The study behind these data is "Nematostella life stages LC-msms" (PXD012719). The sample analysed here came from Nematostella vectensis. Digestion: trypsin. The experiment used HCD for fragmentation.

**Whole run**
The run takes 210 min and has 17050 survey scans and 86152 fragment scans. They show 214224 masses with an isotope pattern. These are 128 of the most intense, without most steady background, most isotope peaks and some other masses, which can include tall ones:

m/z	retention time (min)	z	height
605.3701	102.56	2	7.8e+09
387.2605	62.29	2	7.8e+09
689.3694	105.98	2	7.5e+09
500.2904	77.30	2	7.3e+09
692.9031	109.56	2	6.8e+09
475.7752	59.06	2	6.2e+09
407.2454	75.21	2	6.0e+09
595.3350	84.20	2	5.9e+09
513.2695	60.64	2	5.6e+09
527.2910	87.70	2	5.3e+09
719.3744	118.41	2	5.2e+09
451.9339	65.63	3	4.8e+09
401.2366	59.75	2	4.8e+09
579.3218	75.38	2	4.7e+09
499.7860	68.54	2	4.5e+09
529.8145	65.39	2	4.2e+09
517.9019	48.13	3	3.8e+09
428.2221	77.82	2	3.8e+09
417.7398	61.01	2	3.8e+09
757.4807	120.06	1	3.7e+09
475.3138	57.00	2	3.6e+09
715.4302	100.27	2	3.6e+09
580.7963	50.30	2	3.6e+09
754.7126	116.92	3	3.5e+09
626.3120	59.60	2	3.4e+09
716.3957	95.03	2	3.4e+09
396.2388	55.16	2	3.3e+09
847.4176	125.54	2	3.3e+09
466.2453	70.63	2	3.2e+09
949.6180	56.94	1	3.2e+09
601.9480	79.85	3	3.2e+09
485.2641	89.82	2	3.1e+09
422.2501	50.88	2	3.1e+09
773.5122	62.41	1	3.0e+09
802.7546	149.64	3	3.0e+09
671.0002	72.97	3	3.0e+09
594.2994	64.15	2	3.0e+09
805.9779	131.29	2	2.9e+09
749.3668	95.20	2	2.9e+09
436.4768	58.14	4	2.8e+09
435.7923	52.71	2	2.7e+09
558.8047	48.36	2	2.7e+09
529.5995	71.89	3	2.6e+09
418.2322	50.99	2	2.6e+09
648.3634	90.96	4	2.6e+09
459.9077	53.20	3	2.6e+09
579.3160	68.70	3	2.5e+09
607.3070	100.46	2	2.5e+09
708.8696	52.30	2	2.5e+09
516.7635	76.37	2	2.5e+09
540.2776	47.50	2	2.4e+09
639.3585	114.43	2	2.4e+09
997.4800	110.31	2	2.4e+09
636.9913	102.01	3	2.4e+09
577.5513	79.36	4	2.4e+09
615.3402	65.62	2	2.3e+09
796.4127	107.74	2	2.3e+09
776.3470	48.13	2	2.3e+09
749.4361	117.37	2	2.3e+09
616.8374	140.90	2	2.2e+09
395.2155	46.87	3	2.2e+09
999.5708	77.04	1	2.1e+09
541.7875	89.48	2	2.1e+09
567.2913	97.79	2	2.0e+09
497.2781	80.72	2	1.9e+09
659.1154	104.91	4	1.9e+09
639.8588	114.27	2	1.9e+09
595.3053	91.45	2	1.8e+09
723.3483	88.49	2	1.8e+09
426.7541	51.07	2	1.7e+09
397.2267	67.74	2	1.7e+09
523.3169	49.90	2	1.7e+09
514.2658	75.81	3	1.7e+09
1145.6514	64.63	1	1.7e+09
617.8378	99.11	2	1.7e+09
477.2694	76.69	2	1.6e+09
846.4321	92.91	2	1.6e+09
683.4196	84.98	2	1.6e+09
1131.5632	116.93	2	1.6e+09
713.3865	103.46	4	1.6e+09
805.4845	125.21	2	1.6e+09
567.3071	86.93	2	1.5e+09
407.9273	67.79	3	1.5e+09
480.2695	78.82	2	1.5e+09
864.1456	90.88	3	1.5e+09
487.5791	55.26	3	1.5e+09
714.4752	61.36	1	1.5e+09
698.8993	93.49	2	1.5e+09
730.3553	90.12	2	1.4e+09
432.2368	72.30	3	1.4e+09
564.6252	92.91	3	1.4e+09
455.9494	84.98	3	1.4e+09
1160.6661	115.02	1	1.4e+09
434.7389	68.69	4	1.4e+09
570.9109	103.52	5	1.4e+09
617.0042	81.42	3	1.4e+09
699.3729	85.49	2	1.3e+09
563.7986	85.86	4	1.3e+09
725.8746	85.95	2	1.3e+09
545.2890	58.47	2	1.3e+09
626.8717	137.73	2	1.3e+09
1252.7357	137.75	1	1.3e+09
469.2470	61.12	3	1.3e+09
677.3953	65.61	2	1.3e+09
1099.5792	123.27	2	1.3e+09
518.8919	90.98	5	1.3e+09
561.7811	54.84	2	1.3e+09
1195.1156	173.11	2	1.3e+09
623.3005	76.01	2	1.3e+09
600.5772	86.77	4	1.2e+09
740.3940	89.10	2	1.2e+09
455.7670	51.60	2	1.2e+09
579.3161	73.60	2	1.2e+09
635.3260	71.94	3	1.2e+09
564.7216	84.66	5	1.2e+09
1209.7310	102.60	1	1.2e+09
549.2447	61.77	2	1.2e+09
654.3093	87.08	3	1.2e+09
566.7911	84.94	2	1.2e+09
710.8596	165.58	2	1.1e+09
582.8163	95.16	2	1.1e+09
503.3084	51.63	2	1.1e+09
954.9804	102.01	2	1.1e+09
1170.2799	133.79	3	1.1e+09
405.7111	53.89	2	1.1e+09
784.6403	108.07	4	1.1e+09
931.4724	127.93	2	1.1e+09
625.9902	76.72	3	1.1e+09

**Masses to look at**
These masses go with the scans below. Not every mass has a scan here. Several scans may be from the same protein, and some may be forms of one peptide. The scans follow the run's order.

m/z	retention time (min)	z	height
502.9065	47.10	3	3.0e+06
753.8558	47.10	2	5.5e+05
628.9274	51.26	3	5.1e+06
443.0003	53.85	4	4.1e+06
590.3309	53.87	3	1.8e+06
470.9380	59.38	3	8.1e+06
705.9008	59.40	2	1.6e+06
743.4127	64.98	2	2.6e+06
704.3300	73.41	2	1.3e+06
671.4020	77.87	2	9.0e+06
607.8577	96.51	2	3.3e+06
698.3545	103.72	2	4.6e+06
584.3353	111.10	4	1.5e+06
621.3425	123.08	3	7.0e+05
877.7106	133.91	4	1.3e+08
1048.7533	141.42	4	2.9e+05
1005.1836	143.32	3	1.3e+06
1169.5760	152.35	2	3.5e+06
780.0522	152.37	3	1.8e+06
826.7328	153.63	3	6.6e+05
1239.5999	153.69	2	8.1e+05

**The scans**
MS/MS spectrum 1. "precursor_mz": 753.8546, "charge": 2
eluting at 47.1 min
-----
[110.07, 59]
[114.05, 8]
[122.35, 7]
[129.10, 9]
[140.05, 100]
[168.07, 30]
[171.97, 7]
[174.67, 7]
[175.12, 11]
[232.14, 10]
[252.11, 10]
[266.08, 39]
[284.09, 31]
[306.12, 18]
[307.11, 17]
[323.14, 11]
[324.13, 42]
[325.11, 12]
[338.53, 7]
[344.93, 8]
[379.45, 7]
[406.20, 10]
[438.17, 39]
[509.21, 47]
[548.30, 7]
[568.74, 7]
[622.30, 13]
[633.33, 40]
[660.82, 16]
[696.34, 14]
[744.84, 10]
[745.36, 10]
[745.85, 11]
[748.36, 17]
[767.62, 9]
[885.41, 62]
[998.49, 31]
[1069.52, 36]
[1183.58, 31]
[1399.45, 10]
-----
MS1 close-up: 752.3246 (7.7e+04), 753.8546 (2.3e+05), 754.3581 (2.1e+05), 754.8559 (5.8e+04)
Best hit: DAHNALHDVQSSGR - 99%
Protein: PCI domain-containing protein (NEMVEDRAFT_v1g20376, A7S347)
Explained peaks:
110.07 → H immonium
175.12 → y1
232.14 → y2
252.11 → internal HN
306.12 → b3-H2O
323.14 → internal AHN
324.13 → b3
406.20 → y4
438.17 → b4
509.21 → b5
622.30 → b6
633.33 → y6
660.82 → y12^2
696.34 → y13^2
744.84 → precursor-H2O^2
745.36 → precursor-NH3^2
748.36 → y7
885.41 → y8
998.49 → y9
1069.52 → y10
1183.58 → y11

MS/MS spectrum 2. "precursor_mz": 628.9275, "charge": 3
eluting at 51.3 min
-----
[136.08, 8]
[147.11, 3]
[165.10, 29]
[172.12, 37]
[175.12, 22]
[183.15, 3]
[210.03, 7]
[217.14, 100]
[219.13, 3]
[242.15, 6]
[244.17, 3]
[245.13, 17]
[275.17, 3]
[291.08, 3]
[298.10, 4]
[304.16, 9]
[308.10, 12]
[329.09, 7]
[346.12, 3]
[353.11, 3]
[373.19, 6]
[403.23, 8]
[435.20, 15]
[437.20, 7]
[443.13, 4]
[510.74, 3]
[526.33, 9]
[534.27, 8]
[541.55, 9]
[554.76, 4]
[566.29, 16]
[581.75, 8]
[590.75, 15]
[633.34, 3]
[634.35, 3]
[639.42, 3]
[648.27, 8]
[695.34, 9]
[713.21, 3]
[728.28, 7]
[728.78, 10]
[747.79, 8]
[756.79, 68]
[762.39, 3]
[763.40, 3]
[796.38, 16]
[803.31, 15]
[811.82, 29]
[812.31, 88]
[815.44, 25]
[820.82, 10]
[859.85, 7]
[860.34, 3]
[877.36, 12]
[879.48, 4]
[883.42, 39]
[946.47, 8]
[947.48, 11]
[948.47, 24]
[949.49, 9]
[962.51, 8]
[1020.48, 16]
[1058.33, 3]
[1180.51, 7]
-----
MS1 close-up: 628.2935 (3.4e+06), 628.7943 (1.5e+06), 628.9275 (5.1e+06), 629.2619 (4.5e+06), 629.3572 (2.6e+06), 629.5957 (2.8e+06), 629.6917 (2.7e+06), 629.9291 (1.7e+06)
Best hit: MLQGC[Carbamidomethyl]DC[Carbamidomethyl]HSTEYVER - 99%
Protein: PCI domain-containing protein (NEMVEDRAFT_v1g20376, A7S347)
Explained peaks:
136.08 → Y immonium
175.12 → y1
217.14 → a2
242.15 → internal LQ
245.13 → b2
298.10 → internal C[Carbamidomethyl]H
304.16 → y2
346.12 → internal QGC[Carbamidomethyl]
373.19 → b3
403.23 → y3
510.74 → y8^2
566.29 → y4
581.75 → y9-H2O^2
590.75 → y9^2
648.27 → y10^2
695.34 → y5
728.28 → y11^2
728.78 → y11^2 13C
747.79 → y12-H2O^2
756.79 → y12^2
796.38 → y6
811.82 → y13-H2O^2
812.31 → y13-NH3^2
820.82 → y13^2
877.36 → y14^2
883.42 → y7
1020.48 → y8
1180.51 → y9

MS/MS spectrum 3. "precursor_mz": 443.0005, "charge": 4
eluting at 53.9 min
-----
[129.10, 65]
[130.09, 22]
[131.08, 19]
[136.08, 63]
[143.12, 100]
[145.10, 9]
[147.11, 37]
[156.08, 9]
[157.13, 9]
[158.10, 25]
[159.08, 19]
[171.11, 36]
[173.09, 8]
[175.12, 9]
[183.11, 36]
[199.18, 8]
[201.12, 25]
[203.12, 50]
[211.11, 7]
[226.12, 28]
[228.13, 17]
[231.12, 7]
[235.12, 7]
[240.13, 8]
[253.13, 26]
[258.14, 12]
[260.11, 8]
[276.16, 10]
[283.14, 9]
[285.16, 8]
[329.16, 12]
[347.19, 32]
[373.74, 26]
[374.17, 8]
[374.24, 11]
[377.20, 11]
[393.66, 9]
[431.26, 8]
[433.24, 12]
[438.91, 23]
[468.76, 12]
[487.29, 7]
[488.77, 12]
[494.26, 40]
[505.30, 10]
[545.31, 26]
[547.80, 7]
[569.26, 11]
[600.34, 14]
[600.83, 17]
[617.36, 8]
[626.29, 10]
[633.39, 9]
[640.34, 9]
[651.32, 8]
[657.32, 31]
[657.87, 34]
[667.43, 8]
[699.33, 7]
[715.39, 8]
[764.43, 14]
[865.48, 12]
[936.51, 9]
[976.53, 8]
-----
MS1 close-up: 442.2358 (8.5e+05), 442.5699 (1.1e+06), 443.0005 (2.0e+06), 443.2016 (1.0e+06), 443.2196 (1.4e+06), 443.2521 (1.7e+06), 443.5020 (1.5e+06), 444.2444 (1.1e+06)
Best hit: AVGLNPQIDDIKKTEK - 99%
Protein: EF-hand domain-containing protein (NEMVEDRAFT_v1g160631, A7RMQ1)
Explained peaks:
129.10 → y1-H2O
130.09 → y1-NH3
143.12 → a2
147.11 → y1
171.11 → b2
228.13 → b3
258.14 → y2-H2O
276.16 → y2
285.16 → internal GLN
373.74 → y6^2
377.20 → y3
431.26 → y7^2
438.91 → y11^3
487.29 → y4-H2O
488.77 → y8^2
505.30 → y4
545.31 → y9^2
569.26 → internal PQIDD
600.34 → y10-H2O^2
600.83 → y10-NH3^2
633.39 → y5
657.87 → y11^2
976.53 → y8
Apparently also in the isolation window: MVSAATFQDVKK [z=3] - b2 231.12, y5 617.36, y6 764.43, y7 865.48, y8 936.51

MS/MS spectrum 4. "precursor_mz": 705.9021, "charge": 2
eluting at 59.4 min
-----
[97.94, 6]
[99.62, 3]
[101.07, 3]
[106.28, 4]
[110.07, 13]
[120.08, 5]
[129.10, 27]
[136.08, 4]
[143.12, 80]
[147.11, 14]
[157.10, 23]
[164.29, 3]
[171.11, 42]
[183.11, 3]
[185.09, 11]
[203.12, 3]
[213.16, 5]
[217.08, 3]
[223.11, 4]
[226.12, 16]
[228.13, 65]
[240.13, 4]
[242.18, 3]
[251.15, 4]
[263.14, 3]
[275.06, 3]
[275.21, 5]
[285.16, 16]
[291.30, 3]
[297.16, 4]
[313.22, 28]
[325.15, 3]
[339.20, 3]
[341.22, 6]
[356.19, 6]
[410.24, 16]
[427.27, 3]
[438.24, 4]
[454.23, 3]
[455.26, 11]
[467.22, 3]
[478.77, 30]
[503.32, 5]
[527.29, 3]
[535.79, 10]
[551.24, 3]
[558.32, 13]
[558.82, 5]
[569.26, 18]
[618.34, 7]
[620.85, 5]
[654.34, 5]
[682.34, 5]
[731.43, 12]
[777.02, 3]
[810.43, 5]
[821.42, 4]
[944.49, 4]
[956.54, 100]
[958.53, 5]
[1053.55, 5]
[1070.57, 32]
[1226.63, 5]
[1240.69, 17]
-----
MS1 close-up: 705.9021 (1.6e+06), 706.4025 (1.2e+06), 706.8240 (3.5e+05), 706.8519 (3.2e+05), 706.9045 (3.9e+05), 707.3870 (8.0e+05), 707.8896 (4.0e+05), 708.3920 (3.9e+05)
Relative to scan 3, this peptide measures about 358.18 Da lighter. Shared peaks include that scan's b2, b3 and y1. Moved by the same mass, divided by the ion's charge: scan 3's y5 to 275.21 (y2 here), y8 to 618.34 (y5 here), y11^2 to 478.77 (y8^2 here).
Best hit: AVGLNPQIDDIKK - 99%
Protein: EF-hand domain-containing protein (NEMVEDRAFT_v1g160631, A7RMQ1)
Explained peaks:
101.07 → Q immonium
129.10 → y1-H2O
143.12 → a2
147.11 → y1
157.10 → internal VG
171.11 → b2
226.12 → internal PQ
228.13 → b3
242.18 → internal IK
275.21 → y2
285.16 → internal GLN
313.22 → a4
339.20 → internal PQI
341.22 → b4
427.27 → a5
438.24 → b5-NH3
454.23 → internal PQID
455.26 → b5
478.77 → y8^2
503.32 → y4
527.29 → y9-NH3^2
535.79 → y9^2
569.26 → internal PQIDD
618.34 → y5
620.85 → y11^2
682.34 → internal PQIDDI
731.43 → y6
956.54 → y8
1053.55 → y9-NH3
1070.57 → y9
1240.69 → y11

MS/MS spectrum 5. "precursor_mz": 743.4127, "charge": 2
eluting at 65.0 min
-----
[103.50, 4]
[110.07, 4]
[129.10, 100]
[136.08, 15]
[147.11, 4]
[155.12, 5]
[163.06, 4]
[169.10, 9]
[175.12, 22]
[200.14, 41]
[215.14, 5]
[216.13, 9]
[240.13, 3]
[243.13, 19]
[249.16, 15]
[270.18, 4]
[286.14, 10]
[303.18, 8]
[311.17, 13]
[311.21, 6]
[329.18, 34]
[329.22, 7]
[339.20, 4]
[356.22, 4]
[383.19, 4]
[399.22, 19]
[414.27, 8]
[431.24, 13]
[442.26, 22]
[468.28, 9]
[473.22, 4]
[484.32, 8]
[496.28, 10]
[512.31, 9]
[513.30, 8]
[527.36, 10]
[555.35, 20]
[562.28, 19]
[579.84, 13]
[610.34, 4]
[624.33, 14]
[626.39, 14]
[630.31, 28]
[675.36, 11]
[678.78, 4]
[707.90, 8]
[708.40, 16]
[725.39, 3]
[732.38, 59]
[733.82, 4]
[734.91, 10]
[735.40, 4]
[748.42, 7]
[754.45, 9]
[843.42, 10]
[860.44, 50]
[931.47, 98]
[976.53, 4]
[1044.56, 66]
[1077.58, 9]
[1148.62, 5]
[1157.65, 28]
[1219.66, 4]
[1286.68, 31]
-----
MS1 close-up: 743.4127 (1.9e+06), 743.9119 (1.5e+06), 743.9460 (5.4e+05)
Best hit: AKELLAQGLMQQR - 99%
Protein: PCI domain-containing protein (NEMVEDRAFT_v1g20376, A7S347)
Explained peaks:
175.12 → y1
200.14 → b2
215.14 → internal EL-CO
243.13 → internal EL
303.18 → y2
311.17 → b3-H2O
329.18 → b3
356.22 → internal ELL
414.27 → a4
431.24 → y3
442.26 → b4
527.36 → a5
555.35 → b5
562.28 → y4
626.39 → b6
675.36 → y5
707.90 → y12^2
732.38 → y6
754.45 → b7
843.42 → y7-NH3
860.44 → y7
931.47 → y8
1044.56 → y9
1157.65 → y10
1286.68 → y11
Apparently also in the isolation window: APVAATDISHLVHR [z=2] - b2 169.10, b4 339.20, y6 748.42, y8 976.53, y9 1077.58, y10 1148.62, y11 1219.66

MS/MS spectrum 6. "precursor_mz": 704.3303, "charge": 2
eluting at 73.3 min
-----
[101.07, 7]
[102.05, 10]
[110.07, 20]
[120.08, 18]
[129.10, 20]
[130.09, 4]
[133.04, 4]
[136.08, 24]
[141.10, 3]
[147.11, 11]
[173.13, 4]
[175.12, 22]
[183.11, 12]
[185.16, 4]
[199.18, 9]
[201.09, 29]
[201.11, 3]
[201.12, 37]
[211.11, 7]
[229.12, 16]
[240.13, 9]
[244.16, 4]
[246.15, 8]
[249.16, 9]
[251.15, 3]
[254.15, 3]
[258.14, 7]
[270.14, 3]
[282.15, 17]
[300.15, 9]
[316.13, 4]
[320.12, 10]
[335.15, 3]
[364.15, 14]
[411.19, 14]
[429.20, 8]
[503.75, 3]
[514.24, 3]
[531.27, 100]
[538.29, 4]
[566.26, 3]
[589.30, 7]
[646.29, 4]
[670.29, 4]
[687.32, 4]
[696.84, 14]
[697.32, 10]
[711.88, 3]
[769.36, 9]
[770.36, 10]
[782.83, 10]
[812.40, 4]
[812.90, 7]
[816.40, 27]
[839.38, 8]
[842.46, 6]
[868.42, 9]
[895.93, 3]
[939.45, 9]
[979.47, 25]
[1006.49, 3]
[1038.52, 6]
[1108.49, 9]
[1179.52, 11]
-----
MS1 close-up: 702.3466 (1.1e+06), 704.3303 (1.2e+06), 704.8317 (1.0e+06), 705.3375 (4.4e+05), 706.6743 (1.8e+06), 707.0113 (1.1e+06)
Best hit: EVAEYIGDPVC[Carbamidomethyl]R - 99%
Protein: Protoporphyrinogen oxidase (NEMVEDRAFT_v1g207217, A7S5R2)
Explained peaks:
102.05 → a1
133.04 → C(cam) immonium
136.08 → Y immonium
175.12 → y1
201.09 → internal AE
201.12 → a2
211.11 → b2-H2O
229.12 → b2
282.15 → b3-H2O
300.15 → b3
335.15 → y2
364.15 → internal AEY
411.19 → b4-H2O
429.20 → b4
514.24 → y4-NH3
531.27 → y4
646.29 → y5
816.40 → y7
979.47 → y8
1108.49 → y9
1179.52 → y10

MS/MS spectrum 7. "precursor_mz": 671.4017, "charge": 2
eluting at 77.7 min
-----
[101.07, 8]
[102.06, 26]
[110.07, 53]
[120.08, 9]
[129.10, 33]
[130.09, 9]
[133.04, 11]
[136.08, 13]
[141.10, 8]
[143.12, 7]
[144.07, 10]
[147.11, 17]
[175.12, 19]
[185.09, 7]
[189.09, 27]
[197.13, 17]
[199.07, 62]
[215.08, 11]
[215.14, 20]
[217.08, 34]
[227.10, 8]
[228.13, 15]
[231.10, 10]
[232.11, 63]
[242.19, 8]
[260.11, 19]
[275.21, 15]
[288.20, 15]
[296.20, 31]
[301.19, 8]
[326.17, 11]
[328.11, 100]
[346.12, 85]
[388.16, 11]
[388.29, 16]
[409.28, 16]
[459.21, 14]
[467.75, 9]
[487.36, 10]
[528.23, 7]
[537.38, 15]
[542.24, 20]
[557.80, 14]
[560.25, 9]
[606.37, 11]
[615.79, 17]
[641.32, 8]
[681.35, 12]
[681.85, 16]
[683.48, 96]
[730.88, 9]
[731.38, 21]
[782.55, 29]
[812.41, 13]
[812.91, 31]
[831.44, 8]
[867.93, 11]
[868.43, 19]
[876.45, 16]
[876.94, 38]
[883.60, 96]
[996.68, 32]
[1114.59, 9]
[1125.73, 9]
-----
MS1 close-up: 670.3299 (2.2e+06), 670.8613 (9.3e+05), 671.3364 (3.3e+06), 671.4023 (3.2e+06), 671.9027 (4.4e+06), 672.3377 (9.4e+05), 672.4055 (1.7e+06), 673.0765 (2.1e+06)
Best hit: DTEITVPVVLKK - 99%
Protein: PCI domain-containing protein (NEMVEDRAFT_v1g20376, A7S347)
Explained peaks:
102.06 → E immonium
129.10 → y1-H2O
130.09 → y1-NH3
147.11 → y1
189.09 → a2
197.13 → internal VP
199.07 → b2-H2O
215.14 → internal IT
217.08 → b2
231.10 → internal TE
242.19 → internal LK
275.21 → y2
296.20 → internal VPV
328.11 → b3-H2O
346.12 → b3
388.29 → y3
409.28 → internal PVVL
459.21 → b4
487.36 → y4
537.38 → internal PVVLK
542.24 → b5-H2O
560.25 → b5
641.32 → b6-H2O
683.48 → y6
782.55 → y7
883.60 → y8
996.68 → y9
1125.73 → y10

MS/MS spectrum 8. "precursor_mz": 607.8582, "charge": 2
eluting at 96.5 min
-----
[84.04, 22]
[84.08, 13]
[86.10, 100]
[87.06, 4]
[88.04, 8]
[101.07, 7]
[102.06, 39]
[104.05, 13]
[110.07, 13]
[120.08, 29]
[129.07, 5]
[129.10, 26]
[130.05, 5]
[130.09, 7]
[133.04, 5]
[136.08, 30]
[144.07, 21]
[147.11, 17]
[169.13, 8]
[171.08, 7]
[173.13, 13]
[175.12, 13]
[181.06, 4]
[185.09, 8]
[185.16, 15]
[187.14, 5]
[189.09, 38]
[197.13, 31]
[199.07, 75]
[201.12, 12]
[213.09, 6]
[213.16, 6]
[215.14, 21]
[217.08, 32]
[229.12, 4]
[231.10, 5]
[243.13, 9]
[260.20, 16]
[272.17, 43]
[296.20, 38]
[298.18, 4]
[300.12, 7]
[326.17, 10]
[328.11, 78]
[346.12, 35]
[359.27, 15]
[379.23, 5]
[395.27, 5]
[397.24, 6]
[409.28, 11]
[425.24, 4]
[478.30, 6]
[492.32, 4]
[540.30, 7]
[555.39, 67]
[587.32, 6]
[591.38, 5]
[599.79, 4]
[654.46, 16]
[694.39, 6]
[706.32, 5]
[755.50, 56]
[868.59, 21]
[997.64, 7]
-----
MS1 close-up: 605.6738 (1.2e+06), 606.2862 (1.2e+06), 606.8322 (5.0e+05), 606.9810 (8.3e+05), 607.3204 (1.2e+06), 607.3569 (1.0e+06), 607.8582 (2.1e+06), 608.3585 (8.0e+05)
Best hit: DTEITVPVVLK isolated at M+1 - 99%
Protein: PCI domain-containing protein (NEMVEDRAFT_v1g20376, A7S347)
Explained peaks:
84.04 → E-H2O immonium
84.08 → K-NH3 immonium
86.10 → L/I immonium
88.04 → a1
102.06 → E immonium
129.10 → y1-H2O
130.09 → y1-NH3
147.11 → y1
169.13 → internal VP-CO
173.13 → internal TV-CO
185.16 → internal VL-CO
187.14 → internal IT-CO
189.09 → a2
197.13 → internal VP
199.07 → b2-H2O
201.12 → internal TV
213.09 → internal TE-H2O
213.16 → internal VL
215.14 → internal IT
217.08 → b2
231.10 → internal TE
243.13 → internal EI
260.20 → y2
296.20 → internal VPV
298.18 → internal TVP
328.11 → b3-H2O
346.12 → b3
359.27 → y3
395.27 → internal VPVV
397.24 → internal TVPV
409.28 → internal PVVL
555.39 → y5
654.46 → y6
755.50 → y7
868.59 → y8

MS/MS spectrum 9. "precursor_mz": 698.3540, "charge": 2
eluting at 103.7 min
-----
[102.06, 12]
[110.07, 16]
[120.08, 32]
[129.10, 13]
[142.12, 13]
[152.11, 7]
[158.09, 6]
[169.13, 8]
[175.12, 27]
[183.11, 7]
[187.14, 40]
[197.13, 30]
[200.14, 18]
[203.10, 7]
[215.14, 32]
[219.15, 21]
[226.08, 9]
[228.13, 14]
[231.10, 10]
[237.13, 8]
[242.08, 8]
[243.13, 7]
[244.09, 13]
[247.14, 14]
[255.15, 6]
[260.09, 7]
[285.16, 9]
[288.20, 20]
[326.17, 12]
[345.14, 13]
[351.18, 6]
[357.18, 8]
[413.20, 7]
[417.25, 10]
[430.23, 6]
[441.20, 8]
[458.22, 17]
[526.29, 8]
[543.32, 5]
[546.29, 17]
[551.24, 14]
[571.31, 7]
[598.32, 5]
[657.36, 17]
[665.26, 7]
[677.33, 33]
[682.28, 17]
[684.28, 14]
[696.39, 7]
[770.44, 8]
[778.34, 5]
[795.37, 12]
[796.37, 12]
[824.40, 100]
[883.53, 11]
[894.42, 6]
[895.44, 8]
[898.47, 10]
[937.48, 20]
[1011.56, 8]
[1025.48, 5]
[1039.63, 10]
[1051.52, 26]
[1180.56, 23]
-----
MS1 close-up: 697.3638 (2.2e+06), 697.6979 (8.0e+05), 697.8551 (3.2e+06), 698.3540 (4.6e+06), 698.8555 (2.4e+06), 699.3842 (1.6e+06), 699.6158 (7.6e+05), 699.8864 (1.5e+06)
Best hit: TDQIEFLMELR isolated at M+1 - 80% / TDQLLYEM[Oxidation]LPR isolated at M+1 - 15%
Protein: PCI domain-containing protein (NEMVEDRAFT_v1g20376, A7S347), if the peptide is right
Explained peaks, taking the likeliest candidate:
102.06 → E immonium
120.08 → F immonium
158.09 → y1-NH3
175.12 → y1
288.20 → y2
345.14 → b3
417.25 → y3
430.23 → a4
441.20 → b4-NH3
458.22 → b4
937.48 → y7

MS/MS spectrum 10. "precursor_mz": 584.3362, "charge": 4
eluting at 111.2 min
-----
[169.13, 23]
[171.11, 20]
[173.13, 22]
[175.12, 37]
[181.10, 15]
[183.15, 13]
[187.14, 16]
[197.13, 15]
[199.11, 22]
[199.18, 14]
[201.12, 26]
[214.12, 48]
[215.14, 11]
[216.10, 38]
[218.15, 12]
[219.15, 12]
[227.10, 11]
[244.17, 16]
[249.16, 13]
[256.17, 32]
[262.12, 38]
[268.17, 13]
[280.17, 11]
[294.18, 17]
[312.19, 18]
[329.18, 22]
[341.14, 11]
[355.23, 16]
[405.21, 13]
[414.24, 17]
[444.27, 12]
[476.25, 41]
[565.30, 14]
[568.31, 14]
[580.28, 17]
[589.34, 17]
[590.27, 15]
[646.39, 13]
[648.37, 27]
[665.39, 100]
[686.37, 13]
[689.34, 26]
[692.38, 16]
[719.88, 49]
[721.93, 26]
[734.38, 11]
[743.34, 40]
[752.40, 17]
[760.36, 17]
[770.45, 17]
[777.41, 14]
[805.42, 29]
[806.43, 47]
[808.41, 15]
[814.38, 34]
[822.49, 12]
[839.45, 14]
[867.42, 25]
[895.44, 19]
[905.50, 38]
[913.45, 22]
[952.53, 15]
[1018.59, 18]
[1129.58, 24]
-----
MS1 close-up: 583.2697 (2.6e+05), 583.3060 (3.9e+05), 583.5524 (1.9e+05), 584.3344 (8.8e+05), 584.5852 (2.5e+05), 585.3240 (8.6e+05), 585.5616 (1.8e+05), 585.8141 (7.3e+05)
Best hit: QSLFSQSLLPTILKEPFKEK isolated at M+1 - 90%
Protein: Protoporphyrinogen oxidase (NEMVEDRAFT_v1g207217, A7S5R2)
Explained peaks:
216.10 → b2
294.18 → internal LPT-H2O
312.19 → internal LPT
329.18 → b3
405.21 → internal FKE
476.25 → b4
648.37 → y5
665.39 → y11^2
721.93 → y12^2
760.36 → b7-H2O
770.45 → b14-NH3^2
777.41 → y6
905.50 → y7
1018.59 → y8

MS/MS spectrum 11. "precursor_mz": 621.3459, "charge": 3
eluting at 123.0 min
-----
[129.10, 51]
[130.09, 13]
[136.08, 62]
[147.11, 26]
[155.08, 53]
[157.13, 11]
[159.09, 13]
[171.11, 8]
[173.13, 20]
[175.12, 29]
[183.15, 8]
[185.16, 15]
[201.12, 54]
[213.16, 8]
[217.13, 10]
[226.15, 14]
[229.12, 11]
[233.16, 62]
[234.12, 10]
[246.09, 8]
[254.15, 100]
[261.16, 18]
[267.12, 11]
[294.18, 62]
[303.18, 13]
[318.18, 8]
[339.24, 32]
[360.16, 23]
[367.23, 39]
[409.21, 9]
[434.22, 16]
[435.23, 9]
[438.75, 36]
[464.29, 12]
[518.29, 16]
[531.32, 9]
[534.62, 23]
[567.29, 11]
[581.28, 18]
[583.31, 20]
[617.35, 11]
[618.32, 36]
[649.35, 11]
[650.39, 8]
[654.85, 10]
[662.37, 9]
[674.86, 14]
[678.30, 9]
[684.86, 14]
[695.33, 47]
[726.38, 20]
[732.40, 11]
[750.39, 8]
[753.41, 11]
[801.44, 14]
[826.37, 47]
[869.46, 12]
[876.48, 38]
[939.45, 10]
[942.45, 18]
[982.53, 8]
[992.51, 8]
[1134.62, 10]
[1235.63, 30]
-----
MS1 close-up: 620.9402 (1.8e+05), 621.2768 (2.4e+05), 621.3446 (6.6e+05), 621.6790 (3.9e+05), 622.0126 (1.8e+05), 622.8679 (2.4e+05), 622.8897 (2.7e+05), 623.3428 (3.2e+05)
Best hit: LFPGVLPFDPEKIDFK - 90%
Protein: JmjC domain-containing protein (NEMVEDRAFT_v1g93732, A7RUA1)
Explained peaks:
129.10 → y1-H2O
130.09 → y1-NH3
147.11 → y1
233.16 → a2
254.15 → internal PGV
261.16 → b2
294.18 → y2
360.16 → internal PFD
367.23 → internal PGVL
438.75 → y7^2
464.29 → internal PGVLP
534.62 → y14^3
583.31 → internal PEKID
618.32 → y10^2
650.39 → y5
674.86 → y11^2
801.44 → y14^2
876.48 → y7
1235.63 → y10

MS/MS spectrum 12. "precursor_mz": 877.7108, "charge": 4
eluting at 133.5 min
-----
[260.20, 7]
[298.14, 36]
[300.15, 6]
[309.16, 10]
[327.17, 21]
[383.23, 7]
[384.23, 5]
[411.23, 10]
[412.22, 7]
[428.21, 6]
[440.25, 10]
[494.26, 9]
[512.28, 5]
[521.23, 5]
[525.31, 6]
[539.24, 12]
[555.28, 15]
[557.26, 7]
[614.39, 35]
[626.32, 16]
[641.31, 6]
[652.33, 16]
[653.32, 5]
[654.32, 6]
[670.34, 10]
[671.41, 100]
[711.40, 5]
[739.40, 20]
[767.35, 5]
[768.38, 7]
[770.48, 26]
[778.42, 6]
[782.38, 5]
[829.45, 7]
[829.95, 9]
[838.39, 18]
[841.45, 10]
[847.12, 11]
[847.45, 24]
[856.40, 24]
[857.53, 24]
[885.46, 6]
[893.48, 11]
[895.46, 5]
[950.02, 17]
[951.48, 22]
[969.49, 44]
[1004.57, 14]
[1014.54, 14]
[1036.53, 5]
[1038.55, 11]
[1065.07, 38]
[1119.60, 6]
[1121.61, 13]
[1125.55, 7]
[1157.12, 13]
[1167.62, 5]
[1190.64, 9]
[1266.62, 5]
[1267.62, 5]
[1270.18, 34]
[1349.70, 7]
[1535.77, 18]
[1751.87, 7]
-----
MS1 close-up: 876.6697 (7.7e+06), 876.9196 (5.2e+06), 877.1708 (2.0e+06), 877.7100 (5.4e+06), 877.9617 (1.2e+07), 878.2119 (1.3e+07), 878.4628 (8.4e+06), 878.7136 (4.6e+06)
Best hit: ETPTQIDAIPEAITELQRPVDADFSVGPSGLIK - 75%
Explained peaks:
260.20 → y2
298.14 → internal PEA
300.15 → a3
309.16 → internal PTQ-H2O
327.17 → internal PTQ
428.21 → internal TPTQ
440.25 → internal PTQI
539.24 → b5-H2O
555.28 → internal PTQID
557.26 → b5
614.39 → y6
626.32 → internal PTQIDA
641.31 → internal PEAITE
652.33 → b6-H2O
653.32 → b6-NH3
670.34 → b6
671.41 → y7
767.35 → b7-H2O
770.48 → y8
829.45 → y16^2
829.95 → y16^2 13C
838.39 → b8-H2O
847.12 → y24^3
847.45 → y24^3 13C
856.40 → b8
893.48 → y17^2
950.02 → y18^2
951.48 → b9-H2O
969.49 → b9
1004.57 → y10
1014.54 → y19^2
1065.07 → y20^2
1119.60 → y11
1121.61 → y21^2
1157.12 → y22^2
1190.64 → y12
1266.62 → b12
1267.62 → b12 13C
1270.18 → y24^2

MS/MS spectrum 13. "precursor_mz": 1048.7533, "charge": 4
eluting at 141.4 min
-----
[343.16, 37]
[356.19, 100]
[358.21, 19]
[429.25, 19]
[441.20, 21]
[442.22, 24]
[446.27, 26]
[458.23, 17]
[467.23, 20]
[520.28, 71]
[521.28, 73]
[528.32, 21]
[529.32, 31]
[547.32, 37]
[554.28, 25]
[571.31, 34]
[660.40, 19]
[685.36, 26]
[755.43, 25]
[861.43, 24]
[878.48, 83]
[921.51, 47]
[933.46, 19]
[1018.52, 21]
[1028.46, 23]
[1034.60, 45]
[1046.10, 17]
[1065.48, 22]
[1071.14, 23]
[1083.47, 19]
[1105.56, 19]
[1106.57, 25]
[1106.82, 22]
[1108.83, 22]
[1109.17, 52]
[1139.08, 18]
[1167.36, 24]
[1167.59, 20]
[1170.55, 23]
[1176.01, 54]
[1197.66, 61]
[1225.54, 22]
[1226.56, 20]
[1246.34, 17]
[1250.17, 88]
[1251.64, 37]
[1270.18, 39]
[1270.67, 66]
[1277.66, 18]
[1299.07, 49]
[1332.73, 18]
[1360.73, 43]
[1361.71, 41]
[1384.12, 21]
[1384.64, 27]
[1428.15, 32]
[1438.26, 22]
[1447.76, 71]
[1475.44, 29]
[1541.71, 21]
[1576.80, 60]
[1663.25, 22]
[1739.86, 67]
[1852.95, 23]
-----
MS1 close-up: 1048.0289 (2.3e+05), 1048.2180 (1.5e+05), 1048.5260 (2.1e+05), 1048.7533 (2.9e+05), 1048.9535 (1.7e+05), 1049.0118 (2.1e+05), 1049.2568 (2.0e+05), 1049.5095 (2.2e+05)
Best hit: [Carbamidomethyl]-AISELIAILENNSGIFVGEHVMEENETFDMKENQQR - 25% / AISE[Carbamidomethyl]LIAILENNSGIFVGEHVMEENETFDMKENQQR - 10%
Protein: PCI domain-containing protein (NEMVEDRAFT_v1g20376, A7S347), if the peptide is right
Explained peaks, taking the likeliest candidate:
458.23 → b4
467.23 → y7^2
571.31 → b5
755.43 → b7
933.46 → y7
1071.14 → y27^3
1108.83 → y28^3
1176.01 → y19^2
1225.54 → y20^2
1299.07 → y21^2
1384.12 → y23^2
1541.71 → y26^2

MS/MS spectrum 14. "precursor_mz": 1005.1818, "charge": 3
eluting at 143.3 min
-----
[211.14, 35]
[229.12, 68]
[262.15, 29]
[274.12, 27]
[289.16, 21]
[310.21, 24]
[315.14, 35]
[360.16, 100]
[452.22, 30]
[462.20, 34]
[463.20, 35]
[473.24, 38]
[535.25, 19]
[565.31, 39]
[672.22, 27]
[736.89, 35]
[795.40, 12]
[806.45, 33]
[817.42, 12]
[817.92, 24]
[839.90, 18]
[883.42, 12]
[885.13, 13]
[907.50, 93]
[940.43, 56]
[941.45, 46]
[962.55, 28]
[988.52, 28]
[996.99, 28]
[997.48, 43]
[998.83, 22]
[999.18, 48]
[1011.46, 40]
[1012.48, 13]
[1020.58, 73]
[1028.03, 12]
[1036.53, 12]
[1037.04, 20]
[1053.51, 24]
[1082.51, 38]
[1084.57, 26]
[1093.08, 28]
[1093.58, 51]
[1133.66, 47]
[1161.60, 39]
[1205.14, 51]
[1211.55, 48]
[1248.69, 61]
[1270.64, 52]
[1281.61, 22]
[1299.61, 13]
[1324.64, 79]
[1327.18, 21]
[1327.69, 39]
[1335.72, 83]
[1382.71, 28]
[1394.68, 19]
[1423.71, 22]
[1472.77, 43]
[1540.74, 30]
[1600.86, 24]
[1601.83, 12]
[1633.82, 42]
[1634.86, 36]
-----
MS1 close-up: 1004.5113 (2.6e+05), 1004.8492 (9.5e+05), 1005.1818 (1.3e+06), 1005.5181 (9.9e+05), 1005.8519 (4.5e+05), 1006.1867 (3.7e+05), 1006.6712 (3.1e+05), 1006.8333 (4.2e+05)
Best hit: DLMLMSHLQETIQHSDILTQILYNR isolated at M+1 - 99%
Protein: PCI domain-containing protein (NEMVEDRAFT_v1g20376, A7S347)
Explained peaks:
229.12 → b2
289.16 → y2
360.16 → b3
452.22 → y3
463.20 → internal MLMS
473.24 → b4
565.31 → y4
736.89 → y12^2
806.45 → y6
885.13 → y22^3
907.50 → y7
940.43 → b16^2
941.45 → b8
996.99 → b17^2
998.83 → precursor-H2O^3
999.18 → precursor-NH3^3
1020.58 → y8
1028.03 → y17-NH3^2
1036.53 → y17^2
1037.04 → y17^2 13C
1053.51 → b18^2
1084.57 → y18-NH3^2
1093.08 → y18^2
1093.58 → y18^2 13C
1133.66 → y9
1161.60 → y19^2
1205.14 → y20^2
1248.69 → y10
1270.64 → y21^2
1299.61 → b11
1327.18 → y22^2
1327.69 → y22^2 13C
1335.72 → y11
1394.68 → b12-H2O
1472.77 → y12
1540.74 → b13
1600.86 → y13

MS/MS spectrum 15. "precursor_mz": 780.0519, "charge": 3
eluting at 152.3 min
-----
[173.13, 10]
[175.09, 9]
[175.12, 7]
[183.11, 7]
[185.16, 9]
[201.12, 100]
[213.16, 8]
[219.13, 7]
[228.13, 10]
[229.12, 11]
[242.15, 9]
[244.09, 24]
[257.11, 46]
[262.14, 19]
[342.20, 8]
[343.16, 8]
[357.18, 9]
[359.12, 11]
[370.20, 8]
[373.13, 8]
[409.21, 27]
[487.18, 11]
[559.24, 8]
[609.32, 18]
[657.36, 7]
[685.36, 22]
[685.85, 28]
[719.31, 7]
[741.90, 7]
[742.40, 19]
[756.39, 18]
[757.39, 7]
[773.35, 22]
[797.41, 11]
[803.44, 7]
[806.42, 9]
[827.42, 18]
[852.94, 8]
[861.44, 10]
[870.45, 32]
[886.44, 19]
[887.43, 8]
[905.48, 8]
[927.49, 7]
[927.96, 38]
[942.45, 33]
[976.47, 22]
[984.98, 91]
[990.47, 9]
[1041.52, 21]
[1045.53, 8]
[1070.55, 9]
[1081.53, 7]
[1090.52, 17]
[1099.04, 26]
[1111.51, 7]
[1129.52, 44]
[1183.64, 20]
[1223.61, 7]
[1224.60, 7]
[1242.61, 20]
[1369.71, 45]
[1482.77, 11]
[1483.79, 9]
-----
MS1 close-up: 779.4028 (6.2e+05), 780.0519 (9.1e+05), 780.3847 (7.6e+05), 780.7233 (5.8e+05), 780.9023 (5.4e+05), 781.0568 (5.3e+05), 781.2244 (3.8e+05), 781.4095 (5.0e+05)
Best hit: [Acetyl]-VDLNDEQIGELKDAFSLFDK - 99%
Protein: EF-hand domain-containing protein (NEMVEDRAFT_v1g160631, A7RMQ1)
Explained peaks:
173.13 → internal SL-CO
183.11 → internal SL-H2O
201.12 → internal SL
228.13 → internal LN
229.12 → a2
242.15 → internal QI
257.11 → b2
262.14 → y2
342.20 → a3
343.16 → internal DLN
359.12 → internal NDE
370.20 → b3
373.13 → internal DEQ
409.21 → y3
487.18 → internal NDEQ
609.32 → y5
685.36 → y12^2
741.90 → y13^2
756.39 → y6
797.41 → y14-NH3^2
827.42 → y7
861.44 → y15-H2O^2
870.45 → y15^2
927.96 → y16^2
942.45 → y8
976.47 → y17-NH3^2
984.98 → y17^2
1041.52 → y18^2
1070.55 → y9
1090.52 → y19-NH3^2
1099.04 → y19^2
1183.64 → y10
1369.71 → y12
1482.77 → y13

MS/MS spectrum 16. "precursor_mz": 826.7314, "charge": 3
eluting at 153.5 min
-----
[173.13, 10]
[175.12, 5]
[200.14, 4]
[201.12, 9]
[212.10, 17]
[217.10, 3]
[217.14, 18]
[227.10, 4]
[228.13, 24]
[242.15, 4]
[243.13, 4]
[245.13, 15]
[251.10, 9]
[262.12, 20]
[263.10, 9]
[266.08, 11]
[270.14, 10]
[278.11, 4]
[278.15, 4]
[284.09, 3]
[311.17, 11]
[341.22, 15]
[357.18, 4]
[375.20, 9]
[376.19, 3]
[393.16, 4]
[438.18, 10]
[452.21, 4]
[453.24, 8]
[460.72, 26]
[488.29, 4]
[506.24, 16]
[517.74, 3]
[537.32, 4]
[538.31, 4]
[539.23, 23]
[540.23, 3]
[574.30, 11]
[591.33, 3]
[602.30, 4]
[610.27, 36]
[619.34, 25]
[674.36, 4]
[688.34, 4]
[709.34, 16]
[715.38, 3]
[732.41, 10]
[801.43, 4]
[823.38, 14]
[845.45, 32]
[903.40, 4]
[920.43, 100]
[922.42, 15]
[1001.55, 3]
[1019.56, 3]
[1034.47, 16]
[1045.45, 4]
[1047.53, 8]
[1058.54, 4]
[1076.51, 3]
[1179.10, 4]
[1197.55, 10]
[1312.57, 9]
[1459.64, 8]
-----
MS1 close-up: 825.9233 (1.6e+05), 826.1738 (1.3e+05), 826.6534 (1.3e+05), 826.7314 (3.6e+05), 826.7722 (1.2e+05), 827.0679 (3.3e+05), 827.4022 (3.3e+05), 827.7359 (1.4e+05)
Best hit: LMFNIISSIFDYNPNVATC[Carbamidomethyl]MK - 99%
Protein: PCI domain-containing protein (NEMVEDRAFT_v1g20376, A7S347)
Explained peaks:
173.13 → internal IS-CO
200.14 → internal NI-CO
201.12 → internal IS
212.10 → internal NP
217.14 → a2
228.13 → internal NI
245.13 → b2
262.12 → internal FN
263.10 → internal FD
278.11 → internal YN
278.15 → y2
311.17 → internal PNV
341.22 → internal NII
375.20 → internal FNI
376.19 → internal IFD
393.16 → internal MFN
438.18 → y3
452.21 → y8-NH3^2
460.72 → y8^2
488.29 → internal FNII
506.24 → b4
517.74 → y9^2
539.23 → y4
591.33 → a5
602.30 → b5-NH3
610.27 → y5
619.34 → b5
709.34 → y6
715.38 → b6-NH3
732.41 → b6
801.43 → b7-H2O
823.38 → y7
903.40 → y8-NH3
920.43 → y8
1001.55 → b9-H2O
1019.56 → b9
1034.47 → y9
1197.55 → y10
1312.57 → y11
1459.64 → y12

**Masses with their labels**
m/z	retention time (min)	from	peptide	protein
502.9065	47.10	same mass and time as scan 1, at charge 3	DAHNALHDVQSSGR	PCI domain-containing protein (A7S347)
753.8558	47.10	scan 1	DAHNALHDVQSSGR	PCI domain-containing protein (A7S347)
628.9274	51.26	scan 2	MLQGC[Carbamidomethyl]DC[Carbamidomethyl]HSTEYVER	PCI domain-containing protein (A7S347)
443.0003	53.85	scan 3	AVGLNPQIDDIKKTEK	EF-hand domain-containing protein (A7RMQ1)
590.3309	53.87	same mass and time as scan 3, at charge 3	AVGLNPQIDDIKKTEK	EF-hand domain-containing protein (A7RMQ1)
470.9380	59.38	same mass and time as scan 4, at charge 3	AVGLNPQIDDIKK	EF-hand domain-containing protein (A7RMQ1)
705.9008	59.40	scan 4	AVGLNPQIDDIKK	EF-hand domain-containing protein (A7RMQ1)
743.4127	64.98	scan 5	AKELLAQGLMQQR	PCI domain-containing protein (A7S347)
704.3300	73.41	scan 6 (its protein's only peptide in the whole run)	EVAEYIGDPVC[Carbamidomethyl]R	Protoporphyrinogen oxidase (A7S5R2) (rests on one peptide)
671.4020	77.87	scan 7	DTEITVPVVLKK	PCI domain-containing protein (A7S347)
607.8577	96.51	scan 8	DTEITVPVVLK isolated at M+1	PCI domain-containing protein (A7S347)
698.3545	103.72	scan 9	TDQIEFLMELR isolated at M+1 (uncertain)	PCI domain-containing protein (A7S347), if the peptide is right
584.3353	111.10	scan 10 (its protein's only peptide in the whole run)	QSLFSQSLLPTILKEPFKEK isolated at M+1	Protoporphyrinogen oxidase (A7S5R2) (rests on one peptide)
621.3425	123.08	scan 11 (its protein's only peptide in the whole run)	LFPGVLPFDPEKIDFK	JmjC domain-containing protein (A7RUA1) (rests on one peptide)
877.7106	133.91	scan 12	ETPTQIDAIPEAITELQRPVDADFSVGPSGLIK (uncertain)	-
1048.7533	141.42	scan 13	[Carbamidomethyl]-AISELIAILENNSGIFVGEHVMEENETFDMKENQQR (only a guess)	PCI domain-containing protein (A7S347), if the peptide is right
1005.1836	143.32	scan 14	DLMLMSHLQETIQHSDILTQILYNR isolated at M+1	PCI domain-containing protein (A7S347)
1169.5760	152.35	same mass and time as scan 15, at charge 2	[Acetyl]-VDLNDEQIGELKDAFSLFDK	EF-hand domain-containing protein (A7RMQ1)
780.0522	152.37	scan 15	[Acetyl]-VDLNDEQIGELKDAFSLFDK	EF-hand domain-containing protein (A7RMQ1)
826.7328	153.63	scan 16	LMFNIISSIFDYNPNVATC[Carbamidomethyl]MK	PCI domain-containing protein (A7S347)
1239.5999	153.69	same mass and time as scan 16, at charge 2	LMFNIISSIFDYNPNVATC[Carbamidomethyl]MK	PCI domain-containing protein (A7S347)

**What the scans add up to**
- Scans 1, 2, 5, 7, 8, 14 and 16: 7 peptides of PCI domain-containing protein (NEMVEDRAFT_v1g20376, A7S347). These scans cover residues 266-277, 319-339, 404-418, 534-558 and 575-601 of its 825 residues. Scans 9 and 13 may belong here too.
- Scans 3, 4 and 15: 3 peptides of EF-hand domain-containing protein (NEMVEDRAFT_v1g160631, A7RMQ1). These scans cover residues 2-21 and 38-53 of its 144 residues.
- Scans 6 and 10: 2 peptides of Protoporphyrinogen oxidase (NEMVEDRAFT_v1g207217, A7S5R2). These scans cover residues 126-145 and 165-176 of its 496 residues.